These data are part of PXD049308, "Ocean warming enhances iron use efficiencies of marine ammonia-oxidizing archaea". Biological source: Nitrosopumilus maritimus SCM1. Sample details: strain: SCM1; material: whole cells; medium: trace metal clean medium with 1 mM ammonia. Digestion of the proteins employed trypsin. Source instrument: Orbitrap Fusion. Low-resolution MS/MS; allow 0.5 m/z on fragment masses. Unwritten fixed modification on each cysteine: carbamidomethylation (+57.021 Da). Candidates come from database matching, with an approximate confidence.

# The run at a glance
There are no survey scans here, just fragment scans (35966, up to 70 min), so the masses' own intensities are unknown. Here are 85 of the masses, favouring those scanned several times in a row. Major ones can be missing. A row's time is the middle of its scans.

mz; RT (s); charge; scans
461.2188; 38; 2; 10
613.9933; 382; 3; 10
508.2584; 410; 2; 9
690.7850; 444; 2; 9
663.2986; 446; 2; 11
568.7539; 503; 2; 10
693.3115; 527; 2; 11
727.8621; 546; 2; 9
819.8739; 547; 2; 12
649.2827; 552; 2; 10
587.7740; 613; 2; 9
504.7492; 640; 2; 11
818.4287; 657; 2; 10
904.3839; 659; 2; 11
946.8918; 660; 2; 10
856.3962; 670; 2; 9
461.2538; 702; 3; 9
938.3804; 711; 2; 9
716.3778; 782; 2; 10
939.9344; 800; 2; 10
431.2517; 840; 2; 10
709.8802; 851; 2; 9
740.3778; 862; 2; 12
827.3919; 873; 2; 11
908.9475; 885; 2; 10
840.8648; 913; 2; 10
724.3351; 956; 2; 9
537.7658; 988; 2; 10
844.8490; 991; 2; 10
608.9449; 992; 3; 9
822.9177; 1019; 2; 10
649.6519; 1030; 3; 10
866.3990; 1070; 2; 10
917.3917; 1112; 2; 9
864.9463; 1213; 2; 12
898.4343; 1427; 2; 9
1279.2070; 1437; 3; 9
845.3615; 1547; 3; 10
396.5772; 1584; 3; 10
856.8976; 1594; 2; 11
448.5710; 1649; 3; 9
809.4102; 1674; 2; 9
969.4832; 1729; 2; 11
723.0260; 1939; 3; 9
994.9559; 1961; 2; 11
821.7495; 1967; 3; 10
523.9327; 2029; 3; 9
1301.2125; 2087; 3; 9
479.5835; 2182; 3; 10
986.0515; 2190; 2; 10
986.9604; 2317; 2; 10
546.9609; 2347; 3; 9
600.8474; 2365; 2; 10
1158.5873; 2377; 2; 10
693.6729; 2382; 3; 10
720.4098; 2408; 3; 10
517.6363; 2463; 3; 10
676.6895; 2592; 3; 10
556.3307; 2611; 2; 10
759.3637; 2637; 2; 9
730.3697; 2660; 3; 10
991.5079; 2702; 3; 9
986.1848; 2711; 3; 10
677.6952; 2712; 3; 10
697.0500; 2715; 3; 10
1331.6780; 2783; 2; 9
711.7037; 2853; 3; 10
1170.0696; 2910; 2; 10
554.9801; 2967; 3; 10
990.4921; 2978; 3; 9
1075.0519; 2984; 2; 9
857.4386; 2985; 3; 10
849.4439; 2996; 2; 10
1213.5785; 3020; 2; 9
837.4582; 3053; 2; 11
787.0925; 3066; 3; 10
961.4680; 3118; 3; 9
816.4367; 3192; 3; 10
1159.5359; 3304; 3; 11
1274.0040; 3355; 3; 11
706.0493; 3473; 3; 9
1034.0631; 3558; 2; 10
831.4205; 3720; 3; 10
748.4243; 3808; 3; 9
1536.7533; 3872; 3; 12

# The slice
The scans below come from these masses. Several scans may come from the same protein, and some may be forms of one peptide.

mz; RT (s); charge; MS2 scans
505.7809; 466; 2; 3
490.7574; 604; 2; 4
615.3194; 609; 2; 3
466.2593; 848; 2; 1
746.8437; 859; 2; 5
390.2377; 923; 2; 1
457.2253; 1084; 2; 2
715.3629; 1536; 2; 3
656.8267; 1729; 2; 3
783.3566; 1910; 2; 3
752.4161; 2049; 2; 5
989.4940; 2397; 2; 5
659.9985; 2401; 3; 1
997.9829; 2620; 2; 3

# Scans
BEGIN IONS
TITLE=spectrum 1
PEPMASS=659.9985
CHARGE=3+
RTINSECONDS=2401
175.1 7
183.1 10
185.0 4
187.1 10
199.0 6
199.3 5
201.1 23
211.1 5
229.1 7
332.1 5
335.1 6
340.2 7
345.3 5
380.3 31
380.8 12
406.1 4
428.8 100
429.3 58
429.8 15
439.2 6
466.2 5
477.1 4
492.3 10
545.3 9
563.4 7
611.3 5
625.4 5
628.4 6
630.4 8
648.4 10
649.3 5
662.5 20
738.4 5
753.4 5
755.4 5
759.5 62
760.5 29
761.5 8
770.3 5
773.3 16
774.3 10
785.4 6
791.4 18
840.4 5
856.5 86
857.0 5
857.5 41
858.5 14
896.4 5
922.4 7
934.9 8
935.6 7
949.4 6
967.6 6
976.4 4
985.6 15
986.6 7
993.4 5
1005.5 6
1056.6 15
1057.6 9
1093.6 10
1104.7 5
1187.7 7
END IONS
Top candidate: EVEVGNYMAEPPGIFIGR [99%]
Interpreted peaks: 428.8 y_8^2+, 856.5 y_8, 759.5 y_7, 380.3 y_7^2+, 760.5 y_7 13C, 201.1 a_2, 662.5 y_6, 791.4 b_7, 773.3 b_7-H2O, 1056.6 y_10, 985.6 y_9, 492.3 y_4, 1057.6 y_10 13C, 986.6 y_9 13C, 175.1 y_1, 922.4 b_8, 1187.7 y_11, 340.2 b_3-H2O, 229.1 b_2, 967.6 y_9-H2O, 628.4 b_6, 345.3 y_3, 993.4 b_9, 211.1 b_2-H2O

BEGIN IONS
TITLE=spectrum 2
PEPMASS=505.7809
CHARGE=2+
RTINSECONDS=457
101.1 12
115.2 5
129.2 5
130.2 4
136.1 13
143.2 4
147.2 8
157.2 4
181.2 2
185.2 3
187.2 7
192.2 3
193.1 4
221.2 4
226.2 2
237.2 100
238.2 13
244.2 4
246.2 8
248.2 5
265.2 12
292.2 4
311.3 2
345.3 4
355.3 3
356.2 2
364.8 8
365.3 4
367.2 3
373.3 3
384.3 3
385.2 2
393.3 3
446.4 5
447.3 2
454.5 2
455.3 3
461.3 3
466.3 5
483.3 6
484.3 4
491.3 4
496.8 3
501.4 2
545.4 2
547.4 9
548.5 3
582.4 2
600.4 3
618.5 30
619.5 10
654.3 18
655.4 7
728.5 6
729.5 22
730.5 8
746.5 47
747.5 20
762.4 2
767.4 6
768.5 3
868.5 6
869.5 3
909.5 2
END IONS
Top candidate: TYQATTVVK [99%]
Interpreted peaks: 237.2 a_2, 746.5 y_7, 618.5 y_6, 729.5 y_7-NH3, 136.1 imm(Y), 265.2 b_2, 619.5 y_6 13C, 547.4 y_5, 730.5 y_7-NH3 13C, 147.2 y_1, 246.2 y_2, 728.5 y_7-H2O, 129.2 y_1-H2O, 345.3 y_3, 365.3 a_3, 455.3 y_8^2+, 393.3 b_3, 600.4 y_6-H2O, 548.5 y_5 13C, 909.5 y_8

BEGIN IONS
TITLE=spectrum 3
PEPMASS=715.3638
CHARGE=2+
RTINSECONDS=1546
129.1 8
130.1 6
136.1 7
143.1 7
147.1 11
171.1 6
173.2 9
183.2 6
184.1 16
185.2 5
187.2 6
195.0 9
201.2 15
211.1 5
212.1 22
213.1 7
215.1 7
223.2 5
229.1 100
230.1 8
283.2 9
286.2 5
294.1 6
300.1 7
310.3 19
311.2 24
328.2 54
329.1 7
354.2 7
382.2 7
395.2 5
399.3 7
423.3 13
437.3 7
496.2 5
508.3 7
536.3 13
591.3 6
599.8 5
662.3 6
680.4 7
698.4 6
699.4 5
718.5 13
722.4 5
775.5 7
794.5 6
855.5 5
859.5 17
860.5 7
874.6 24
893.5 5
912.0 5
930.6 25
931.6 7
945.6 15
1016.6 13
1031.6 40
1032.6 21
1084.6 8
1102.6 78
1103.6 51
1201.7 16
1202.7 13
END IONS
Top candidate: NNVATACYLIYK [99%]
Interpreted peaks: 229.1 b_2, 1102.6 y_9, 328.2 b_3, 1103.6 y_9 13C, 1031.6 y_8, 930.6 y_7, 311.2 b_3-NH3, 212.1 b_2-NH3, 1032.6 y_8 13C, 310.3 y_2, 859.5 y_6, 1201.7 y_10, 201.2 a_2, 1202.7 y_10 13C, 423.3 y_3, 536.3 y_4, 147.1 y_1, 129.1 y_1-H2O, 1084.6 y_9-H2O, 931.6 y_7 13C, 382.2 b_4-NH3, 136.1 imm(Y), 399.3 b_4, 300.1 a_3, 860.5 y_6 13C, 211.1 b_2-H2O

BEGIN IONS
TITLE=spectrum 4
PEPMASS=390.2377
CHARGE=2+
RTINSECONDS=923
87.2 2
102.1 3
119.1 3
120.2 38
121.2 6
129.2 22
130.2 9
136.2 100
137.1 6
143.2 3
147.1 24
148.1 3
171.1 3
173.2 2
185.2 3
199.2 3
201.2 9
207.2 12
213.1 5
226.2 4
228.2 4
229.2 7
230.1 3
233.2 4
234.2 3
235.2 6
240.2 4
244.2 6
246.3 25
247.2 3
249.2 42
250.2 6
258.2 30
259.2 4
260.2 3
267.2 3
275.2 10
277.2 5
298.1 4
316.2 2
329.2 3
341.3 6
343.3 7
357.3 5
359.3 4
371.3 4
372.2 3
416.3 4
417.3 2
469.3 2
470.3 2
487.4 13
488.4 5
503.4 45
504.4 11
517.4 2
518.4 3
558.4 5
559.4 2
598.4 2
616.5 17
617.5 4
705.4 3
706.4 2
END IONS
Top candidate: YLSGIVK [99%]
Interpreted peaks: 503.4 y_5, 249.2 a_2, 246.3 y_2, 147.1 y_1, 129.2 y_1-H2O, 616.5 y_6, 504.4 y_5 13C, 229.2 y_2-NH3, 341.3 y_3-H2O, 277.2 b_2, 416.3 y_4, 617.5 y_6 13C, 228.2 y_2-H2O, 359.3 y_3, 598.4 y_6-H2O

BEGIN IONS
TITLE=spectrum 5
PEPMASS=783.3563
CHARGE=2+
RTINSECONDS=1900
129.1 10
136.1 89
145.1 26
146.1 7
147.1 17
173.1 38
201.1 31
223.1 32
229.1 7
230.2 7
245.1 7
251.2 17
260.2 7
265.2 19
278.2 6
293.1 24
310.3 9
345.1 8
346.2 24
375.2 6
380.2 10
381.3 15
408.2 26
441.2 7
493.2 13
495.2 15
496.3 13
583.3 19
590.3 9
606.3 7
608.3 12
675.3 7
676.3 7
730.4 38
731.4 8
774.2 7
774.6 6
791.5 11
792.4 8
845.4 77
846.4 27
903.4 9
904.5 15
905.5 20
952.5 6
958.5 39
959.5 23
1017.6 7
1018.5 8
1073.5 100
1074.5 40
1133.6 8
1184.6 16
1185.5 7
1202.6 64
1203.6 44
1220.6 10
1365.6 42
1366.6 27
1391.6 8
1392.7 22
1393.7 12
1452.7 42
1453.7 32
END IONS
Top candidate: ISYEDIDFSDAYK [99%]
Interpreted peaks: 1073.5 y_9, 136.1 imm(Y), 845.4 y_7, 1202.6 y_10, 1203.6 y_10 13C, 1452.7 y_12, 1365.6 y_11, 1074.5 y_9 13C, 958.5 y_8, 173.1 a_2, 730.4 y_6, 1453.7 y_12 13C, 201.1 b_2, 1366.6 y_11 13C, 846.4 y_7 13C, 346.2 b_3-H2O, 293.1 y_2-NH3, 959.5 y_8 13C, 583.3 y_5, 147.1 y_1, 1184.6 y_10-H2O, 381.3 y_3, 496.3 y_4, 493.2 b_4, 608.3 b_5, 129.1 y_1-H2O, 310.3 y_2, 590.3 b_5-H2O, 1391.6 a_12, 731.4 y_6 13C, 774.6 precursor-H2O^2+

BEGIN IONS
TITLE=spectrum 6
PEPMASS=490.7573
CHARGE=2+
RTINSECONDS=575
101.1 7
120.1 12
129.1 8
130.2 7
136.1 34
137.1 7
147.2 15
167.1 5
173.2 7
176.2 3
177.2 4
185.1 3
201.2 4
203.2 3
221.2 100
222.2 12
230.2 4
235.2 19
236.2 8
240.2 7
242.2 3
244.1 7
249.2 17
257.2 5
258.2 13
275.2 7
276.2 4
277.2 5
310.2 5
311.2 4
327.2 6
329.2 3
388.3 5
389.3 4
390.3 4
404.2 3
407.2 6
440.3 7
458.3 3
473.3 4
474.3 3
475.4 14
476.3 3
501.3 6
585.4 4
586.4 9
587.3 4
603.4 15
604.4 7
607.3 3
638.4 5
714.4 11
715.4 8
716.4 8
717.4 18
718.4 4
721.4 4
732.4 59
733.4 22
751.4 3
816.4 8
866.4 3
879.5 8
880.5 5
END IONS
Top candidate: TFEQSLQK [99%]
Interpreted peaks: 221.2 a_2, 732.4 y_6, 733.4 y_6 13C, 249.2 b_2, 147.2 y_1, 603.4 y_5, 475.4 y_4, 258.2 y_2-NH3, 120.1 imm(F), 714.4 y_6-H2O, 586.4 y_5-NH3, 129.1 y_1-H2O, 879.5 y_7, 816.4 b_7-H2O, 275.2 y_2, 604.4 y_5 13C, 440.3 y_7^2+, 388.3 y_3, 257.2 y_2-H2O, 880.5 y_7 13C, 585.4 y_5-H2O, 587.3 y_5-NH3 13C, 458.3 y_4-NH3, 476.3 y_4 13C

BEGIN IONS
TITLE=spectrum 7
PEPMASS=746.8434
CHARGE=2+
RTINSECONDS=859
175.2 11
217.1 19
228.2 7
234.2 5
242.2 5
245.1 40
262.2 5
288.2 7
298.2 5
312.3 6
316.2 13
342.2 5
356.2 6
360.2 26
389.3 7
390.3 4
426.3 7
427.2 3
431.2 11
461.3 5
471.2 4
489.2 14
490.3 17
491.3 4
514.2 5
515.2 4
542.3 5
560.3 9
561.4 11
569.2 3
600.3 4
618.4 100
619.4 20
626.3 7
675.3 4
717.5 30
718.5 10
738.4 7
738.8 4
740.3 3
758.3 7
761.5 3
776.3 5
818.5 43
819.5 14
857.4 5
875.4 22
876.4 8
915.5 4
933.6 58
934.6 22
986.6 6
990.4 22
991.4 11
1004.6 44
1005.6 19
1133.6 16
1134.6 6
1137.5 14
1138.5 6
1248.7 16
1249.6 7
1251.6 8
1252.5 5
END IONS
Top candidate: DEDEADTVGATTLR [99%]
Interpreted peaks: 618.4 y_6, 933.6 y_9, 1004.6 y_10, 818.5 y_8, 245.1 b_2, 717.5 y_7, 360.2 b_3, 875.4 b_8, 934.6 y_9 13C, 619.4 y_6 13C, 1005.6 y_10 13C, 217.1 a_2, 490.3 y_4, 1133.6 y_11, 1248.7 y_12, 489.2 b_4, 819.5 y_8 13C, 561.4 y_5, 175.2 y_1, 718.5 y_7 13C, 560.3 b_5, 876.4 b_8 13C, 288.2 y_2, 758.3 b_7-H2O, 389.3 y_3, 1249.6 y_12 13C, 1134.6 y_11 13C, 986.6 y_10-H2O, 776.3 b_7, 857.4 b_8-H2O, 342.2 b_3-H2O, 542.3 b_5-H2O, 461.3 a_4, 471.2 b_4-H2O, 915.5 y_9-H2O, 675.3 b_6, 491.3 y_4 13C, 600.3 y_6-H2O

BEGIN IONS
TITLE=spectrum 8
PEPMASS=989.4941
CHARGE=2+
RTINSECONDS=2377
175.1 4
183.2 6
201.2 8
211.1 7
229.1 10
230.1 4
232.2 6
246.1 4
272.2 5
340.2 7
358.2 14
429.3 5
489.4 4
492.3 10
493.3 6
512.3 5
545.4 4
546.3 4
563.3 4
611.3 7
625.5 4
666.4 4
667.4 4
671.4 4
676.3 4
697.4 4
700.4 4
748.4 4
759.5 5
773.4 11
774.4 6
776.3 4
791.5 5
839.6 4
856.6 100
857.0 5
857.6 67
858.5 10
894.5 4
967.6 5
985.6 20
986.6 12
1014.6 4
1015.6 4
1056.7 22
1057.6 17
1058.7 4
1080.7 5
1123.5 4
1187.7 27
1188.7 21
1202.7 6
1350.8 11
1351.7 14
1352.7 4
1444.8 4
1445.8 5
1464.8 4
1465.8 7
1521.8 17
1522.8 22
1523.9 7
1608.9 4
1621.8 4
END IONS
The same neutral mass as scan 1, at another charge and at about the same time. The peaks in common include scan 1's b_7, y_1, y_4, y_7, y_8, y_9, y_10 and y_11.
Top candidate: EVEVGNYMAEPPGIFIGR [99%]
Interpreted peaks: 856.6 y_8, 1187.7 y_11, 1056.7 y_10, 1188.7 y_11 13C, 985.6 y_9, 1057.6 y_10 13C, 1521.8 y_14, 358.2 b_3, 986.6 y_9 13C, 773.4 b_7-H2O, 1350.8 y_12, 492.3 y_4, 229.1 b_2, 201.2 a_2, 611.3 b_6-NH3, 211.1 b_2-H2O, 340.2 b_3-H2O, 232.2 y_2, 791.5 b_7, 759.5 y_7, 967.6 y_9-H2O, 429.3 a_4, 839.6 y_8-NH3, 175.1 y_1, 1464.8 y_13, 894.5 a_8

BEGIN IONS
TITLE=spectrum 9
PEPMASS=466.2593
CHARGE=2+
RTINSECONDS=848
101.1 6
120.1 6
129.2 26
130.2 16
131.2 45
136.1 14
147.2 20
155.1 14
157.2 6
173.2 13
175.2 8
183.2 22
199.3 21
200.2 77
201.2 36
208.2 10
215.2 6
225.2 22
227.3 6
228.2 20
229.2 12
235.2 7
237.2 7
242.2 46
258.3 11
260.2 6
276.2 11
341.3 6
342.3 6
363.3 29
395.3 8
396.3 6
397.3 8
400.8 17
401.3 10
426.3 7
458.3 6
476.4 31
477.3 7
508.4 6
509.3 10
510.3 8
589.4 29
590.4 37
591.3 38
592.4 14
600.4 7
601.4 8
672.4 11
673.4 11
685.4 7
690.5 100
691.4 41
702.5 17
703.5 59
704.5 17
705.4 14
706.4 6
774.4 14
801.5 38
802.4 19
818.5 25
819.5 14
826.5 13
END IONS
Top candidate: LQVDLSEK [99%]
Interpreted peaks: 690.5 y_6, 242.2 b_2, 691.4 y_6 13C, 801.5 y_7-NH3, 591.3 y_5, 476.4 y_4, 363.3 y_3, 129.2 y_1-H2O, 818.5 y_7, 225.2 b_2-NH3, 147.2 y_1, 802.4 y_7-NH3 13C, 819.5 y_7 13C, 592.4 y_5 13C, 258.3 y_2-H2O, 673.4 y_6-NH3, 672.4 y_6-H2O, 276.2 y_2, 477.3 y_4 13C, 341.3 b_3, 458.3 y_4-H2O

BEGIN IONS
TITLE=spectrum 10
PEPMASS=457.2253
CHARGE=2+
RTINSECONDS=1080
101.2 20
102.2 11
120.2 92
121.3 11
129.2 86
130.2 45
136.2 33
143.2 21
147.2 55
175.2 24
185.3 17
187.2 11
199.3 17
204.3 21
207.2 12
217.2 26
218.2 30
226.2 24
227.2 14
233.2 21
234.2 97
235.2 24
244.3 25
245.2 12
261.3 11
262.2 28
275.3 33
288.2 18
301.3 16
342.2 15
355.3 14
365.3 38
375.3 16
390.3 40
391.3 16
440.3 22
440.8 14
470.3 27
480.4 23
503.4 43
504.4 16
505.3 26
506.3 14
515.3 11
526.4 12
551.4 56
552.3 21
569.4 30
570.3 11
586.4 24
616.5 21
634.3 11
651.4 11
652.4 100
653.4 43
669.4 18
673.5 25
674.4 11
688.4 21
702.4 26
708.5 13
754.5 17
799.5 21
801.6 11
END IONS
Top candidate: NFTADFAK [99%]
Interpreted peaks: 652.4 y_6, 234.2 a_2, 120.2 imm(F), 129.2 y_1-H2O, 551.4 y_5, 147.2 y_1, 653.4 y_6 13C, 365.3 y_3, 218.2 y_2, 262.2 b_2, 244.3 b_2-H2O, 480.4 y_4, 799.5 y_7, 552.3 y_5 13C

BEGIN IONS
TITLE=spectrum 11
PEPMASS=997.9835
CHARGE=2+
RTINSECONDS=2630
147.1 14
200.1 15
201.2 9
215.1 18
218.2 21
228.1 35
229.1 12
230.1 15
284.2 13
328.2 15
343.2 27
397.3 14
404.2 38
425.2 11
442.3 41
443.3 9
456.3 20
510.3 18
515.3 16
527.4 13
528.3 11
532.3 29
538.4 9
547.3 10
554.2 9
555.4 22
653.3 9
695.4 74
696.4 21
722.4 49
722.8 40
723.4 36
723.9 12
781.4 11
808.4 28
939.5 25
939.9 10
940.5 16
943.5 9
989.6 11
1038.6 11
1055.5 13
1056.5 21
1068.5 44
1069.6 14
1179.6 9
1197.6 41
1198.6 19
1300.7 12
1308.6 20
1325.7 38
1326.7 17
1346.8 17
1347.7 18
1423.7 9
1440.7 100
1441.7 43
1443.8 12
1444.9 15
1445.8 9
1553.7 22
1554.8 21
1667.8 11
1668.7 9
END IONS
Top candidate: VDLNLDQEEMIYQWAK [99%]
Interpreted peaks: 1440.7 y_11, 695.4 y_5, 1068.5 y_8, 1441.7 y_11 13C, 442.3 b_4, 1197.6 y_9, 1325.7 y_10, 404.2 y_3, 532.3 y_4, 808.4 y_6, 939.5 y_7, 1553.7 y_12, 555.4 b_5, 1056.5 b_9, 1554.8 y_12 13C, 696.4 y_5 13C, 218.2 y_2, 1308.6 y_10-NH3, 1198.6 y_9 13C, 215.1 b_2, 1326.7 y_10 13C, 515.3 y_4-NH3, 328.2 b_3, 200.1 y_2-H2O, 1069.6 y_8 13C, 147.1 y_1, 527.4 a_5, 1300.7 b_11, 1667.8 y_13, 425.2 b_4-NH3, 781.4 b_7-NH3, 443.3 b_4 13C, 653.3 b_6-NH3, 1423.7 y_11-NH3, 1179.6 y_9-H2O, 538.4 b_5-NH3, 1668.7 y_13 13C

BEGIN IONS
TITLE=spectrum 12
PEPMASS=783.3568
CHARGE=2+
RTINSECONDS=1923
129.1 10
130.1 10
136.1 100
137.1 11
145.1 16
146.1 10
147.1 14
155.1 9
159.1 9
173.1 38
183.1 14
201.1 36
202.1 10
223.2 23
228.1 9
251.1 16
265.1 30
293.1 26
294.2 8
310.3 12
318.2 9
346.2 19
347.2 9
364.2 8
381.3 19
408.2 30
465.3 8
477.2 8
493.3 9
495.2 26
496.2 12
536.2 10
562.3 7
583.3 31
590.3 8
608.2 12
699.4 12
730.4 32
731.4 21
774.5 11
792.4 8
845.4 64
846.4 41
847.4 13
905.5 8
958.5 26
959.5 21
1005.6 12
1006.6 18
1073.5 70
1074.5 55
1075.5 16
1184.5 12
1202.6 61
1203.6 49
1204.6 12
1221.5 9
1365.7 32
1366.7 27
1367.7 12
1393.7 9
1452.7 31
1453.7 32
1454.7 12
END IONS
Same precursor as scan 5 and at about the same time. Shared peaks include scan 5's y_5, y_6, y_7, y_8, y_9, y_10, y_11 and y_12.
Top candidate: ISYEDIDFSDAYK [99%]
Interpreted peaks: 136.1 imm(Y), 1073.5 y_9, 845.4 y_7, 1202.6 y_10, 1074.5 y_9 13C, 1203.6 y_10 13C, 846.4 y_7 13C, 173.1 a_2, 201.1 b_2, 730.4 y_6, 1453.7 y_12 13C, 1365.7 y_11, 1452.7 y_12, 583.3 y_5, 1366.7 y_11 13C, 958.5 y_8, 293.1 y_2-NH3, 381.3 y_3, 346.2 b_3-H2O, 183.1 b_2-H2O, 147.1 y_1, 496.2 y_4, 608.2 b_5, 1184.5 y_10-H2O, 310.3 y_2, 774.5 precursor-H2O^2+, 129.1 y_1-H2O, 493.3 b_4, 590.3 b_5-H2O, 465.3 a_4

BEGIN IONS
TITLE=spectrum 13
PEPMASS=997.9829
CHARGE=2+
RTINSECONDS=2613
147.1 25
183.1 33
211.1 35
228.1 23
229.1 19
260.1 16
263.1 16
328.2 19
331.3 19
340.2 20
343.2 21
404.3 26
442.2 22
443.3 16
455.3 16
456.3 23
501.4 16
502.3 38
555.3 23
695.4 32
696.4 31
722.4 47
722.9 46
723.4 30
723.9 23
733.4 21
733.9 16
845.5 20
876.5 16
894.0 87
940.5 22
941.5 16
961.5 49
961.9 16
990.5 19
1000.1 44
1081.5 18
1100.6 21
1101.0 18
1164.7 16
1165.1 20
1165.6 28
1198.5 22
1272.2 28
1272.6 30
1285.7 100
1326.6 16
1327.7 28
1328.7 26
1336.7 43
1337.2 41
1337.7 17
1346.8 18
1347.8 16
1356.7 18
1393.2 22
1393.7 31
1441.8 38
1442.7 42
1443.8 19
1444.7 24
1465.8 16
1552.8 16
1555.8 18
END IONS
The same precursor as scan 11 and at about the same time. Recurring here: scan 11's b_3, b_4, b_5, y_1, y_3 and y_5.
Top candidate: VDLNLDQEEMIYQWAK [90%]
Interpreted peaks: 695.4 y_5, 404.3 y_3, 147.1 y_1, 555.3 b_5, 442.2 b_4, 328.2 b_3

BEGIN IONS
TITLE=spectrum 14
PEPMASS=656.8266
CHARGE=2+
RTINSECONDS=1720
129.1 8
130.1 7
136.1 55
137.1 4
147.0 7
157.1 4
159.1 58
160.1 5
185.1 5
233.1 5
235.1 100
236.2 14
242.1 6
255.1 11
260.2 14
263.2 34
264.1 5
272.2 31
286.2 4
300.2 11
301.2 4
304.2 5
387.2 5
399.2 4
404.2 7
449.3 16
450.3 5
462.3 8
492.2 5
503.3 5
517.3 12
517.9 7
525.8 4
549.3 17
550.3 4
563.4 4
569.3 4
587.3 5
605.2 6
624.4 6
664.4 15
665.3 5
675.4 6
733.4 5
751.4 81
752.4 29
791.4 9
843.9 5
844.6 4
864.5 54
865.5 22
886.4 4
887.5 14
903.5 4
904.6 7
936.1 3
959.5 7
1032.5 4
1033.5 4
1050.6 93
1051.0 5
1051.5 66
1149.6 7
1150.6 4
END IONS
Top candidate: YVWLSDSSDLK [99%]
Interpreted peaks: 235.1 a_2, 1050.6 y_9, 751.4 y_7, 159.1 imm(W), 864.5 y_8, 263.2 b_2, 752.4 y_7 13C, 865.5 y_8 13C, 549.3 y_5, 449.3 b_3, 664.4 y_6, 260.2 y_2, 462.3 y_4, 129.1 y_1-H2O, 147.0 y_1, 1149.6 y_10, 665.3 y_6 13C, 733.4 y_7-H2O, 450.3 b_3 13C, 1033.5 y_9-NH3, 525.8 y_9^2+, 1150.6 y_10 13C, 550.3 y_5 13C, 1032.5 y_9-H2O

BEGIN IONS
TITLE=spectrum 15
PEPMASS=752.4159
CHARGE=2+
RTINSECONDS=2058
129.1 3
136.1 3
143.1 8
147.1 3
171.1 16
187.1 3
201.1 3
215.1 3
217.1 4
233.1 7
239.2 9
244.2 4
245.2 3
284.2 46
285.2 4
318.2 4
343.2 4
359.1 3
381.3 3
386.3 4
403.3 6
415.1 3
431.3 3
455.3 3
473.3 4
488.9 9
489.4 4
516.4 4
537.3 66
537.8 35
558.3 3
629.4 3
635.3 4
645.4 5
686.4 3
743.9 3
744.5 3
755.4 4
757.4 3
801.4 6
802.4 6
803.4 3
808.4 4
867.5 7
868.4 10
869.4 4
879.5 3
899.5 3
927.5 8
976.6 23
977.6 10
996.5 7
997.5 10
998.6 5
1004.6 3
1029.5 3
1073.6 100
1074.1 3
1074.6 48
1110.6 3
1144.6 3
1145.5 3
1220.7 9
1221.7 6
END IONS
Top candidate: GILFPPAYEAQGIK [99%]
Interpreted peaks: 1073.6 y_10, 537.3 y_10^2+, 284.2 b_3, 976.6 y_9, 171.1 b_2, 977.6 y_9 13C, 488.9 y_9^2+, 1220.7 y_11, 143.1 a_2, 403.3 a_4, 1221.7 y_11 13C, 645.4 y_6, 516.4 y_5, 808.4 y_7, 147.1 y_1, 129.1 y_1-H2O, 431.3 b_4, 136.1 imm(Y), 879.5 y_8

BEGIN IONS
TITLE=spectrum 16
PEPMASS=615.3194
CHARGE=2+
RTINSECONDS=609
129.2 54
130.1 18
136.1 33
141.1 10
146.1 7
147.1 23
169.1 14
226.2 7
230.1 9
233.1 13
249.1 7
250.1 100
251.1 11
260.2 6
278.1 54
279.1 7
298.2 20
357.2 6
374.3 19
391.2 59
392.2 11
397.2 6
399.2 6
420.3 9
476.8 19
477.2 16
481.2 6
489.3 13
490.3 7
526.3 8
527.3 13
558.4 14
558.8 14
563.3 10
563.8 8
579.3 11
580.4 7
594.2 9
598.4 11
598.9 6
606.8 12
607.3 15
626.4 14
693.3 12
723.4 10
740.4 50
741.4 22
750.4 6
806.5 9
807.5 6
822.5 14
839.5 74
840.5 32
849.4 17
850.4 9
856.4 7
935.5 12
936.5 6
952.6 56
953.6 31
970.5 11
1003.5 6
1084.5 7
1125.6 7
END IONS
Top candidate: NYLVNHDNIK [99%]
Interpreted peaks: 250.1 a_2, 839.5 y_7, 391.2 b_3, 952.6 y_8, 129.2 y_1-H2O, 278.1 b_2, 740.4 y_6, 136.1 imm(Y), 840.5 y_7 13C, 953.6 y_8 13C, 147.1 y_1, 741.4 b_6, 374.3 y_3, 626.4 y_5, 558.4 y_9^2+, 822.5 y_7-NH3, 489.3 y_4, 935.5 y_8-NH3, 392.2 b_3 13C, 970.5 b_8, 723.4 b_6-H2O or y_6-NH3, 420.3 y_7^2+, 856.4 b_7, 490.3 b_4, 357.2 y_3-NH3, 936.5 y_8-NH3 13C

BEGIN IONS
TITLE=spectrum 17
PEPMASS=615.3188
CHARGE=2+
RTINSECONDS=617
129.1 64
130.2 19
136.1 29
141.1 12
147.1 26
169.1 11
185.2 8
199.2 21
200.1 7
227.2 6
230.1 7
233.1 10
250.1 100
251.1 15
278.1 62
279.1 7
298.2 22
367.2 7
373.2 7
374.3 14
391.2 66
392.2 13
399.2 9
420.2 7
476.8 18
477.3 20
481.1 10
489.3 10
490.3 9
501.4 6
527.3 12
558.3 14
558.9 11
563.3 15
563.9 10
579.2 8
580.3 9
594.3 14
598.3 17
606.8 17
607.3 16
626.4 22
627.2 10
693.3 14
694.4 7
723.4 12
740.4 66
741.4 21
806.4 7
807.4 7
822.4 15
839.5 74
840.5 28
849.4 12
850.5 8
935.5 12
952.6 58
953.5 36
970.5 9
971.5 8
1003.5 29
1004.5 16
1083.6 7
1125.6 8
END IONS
The same precursor as scan 16 and at about the same time. Shared peaks include that scan's y_1, y_3, y_4, y_5, y_6, y_7, y_8 and y_9^2+.
Top candidate: NYLVNHDNIK [99%]
Interpreted peaks: 250.1 a_2, 839.5 y_7, 740.4 y_6, 391.2 b_3, 129.1 y_1-H2O, 278.1 b_2, 952.6 y_8, 953.5 y_8 13C, 136.1 imm(Y), 840.5 y_7 13C, 147.1 y_1, 626.4 y_5, 476.8 y_8^2+ or b_8-H2O^2+, 822.4 y_7-NH3, 374.3 y_3, 558.3 y_9^2+, 392.2 b_3 13C, 935.5 y_8-NH3, 723.4 b_6-H2O or y_6-NH3, 489.3 y_4, 627.2 y_5 13C, 970.5 b_8, 490.3 b_4, 373.2 b_3-H2O, 1083.6 b_9

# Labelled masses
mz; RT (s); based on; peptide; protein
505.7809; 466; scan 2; TYQATTVVK; DNA topoisomerase 1 (A9A2H9)
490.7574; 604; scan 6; TFEQSLQK; DNA topoisomerase 1 (A9A2H9)
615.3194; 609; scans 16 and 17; NYLVNHDNIK; DNA topoisomerase 1 (A9A2H9)
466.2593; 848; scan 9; LQVDLSEK; DNA topoisomerase 1 (A9A2H9)
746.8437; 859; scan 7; DEDEADTVGATTLR; DNA topoisomerase 1 (A9A2H9)
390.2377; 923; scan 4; YLSGIVK; DNA topoisomerase 1 (A9A2H9)
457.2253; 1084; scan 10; NFTADFAK; DNA topoisomerase 1 (A9A2H9)
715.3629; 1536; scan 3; NNVATACYLIYK; DNA topoisomerase 1 (A9A2H9)
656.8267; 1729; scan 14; YVWLSDSSDLK; DNA topoisomerase 1 (A9A2H9)
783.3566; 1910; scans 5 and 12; ISYEDIDFSDAYK; DNA topoisomerase 1 (A9A2H9)
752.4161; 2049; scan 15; GILFPPAYEAQGIK; DNA topoisomerase 1 (A9A2H9)
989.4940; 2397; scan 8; EVEVGNYMAEPPGIFIGR; DNA topoisomerase 1 (A9A2H9)
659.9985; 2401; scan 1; EVEVGNYMAEPPGIFIGR; DNA topoisomerase 1 (A9A2H9)
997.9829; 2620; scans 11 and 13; VDLNLDQEEMIYQWAK; DNA topoisomerase 1 (A9A2H9)

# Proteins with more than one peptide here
- Scans 1, 2, 3, 4, 5, 6, 7, 8, 9, 10, 11, 12, 13, 14, 15, 16 and 17: 13 peptides of DNA topoisomerase 1 (Nmar_1322, A9A2H9). These scans cover residues 10-23, 31-46, 61-68, 77-89, 133-150, 208-218, 253-264, 274-287, 352-358, 367-385, 416-423 and 488-495 of its 551 residues.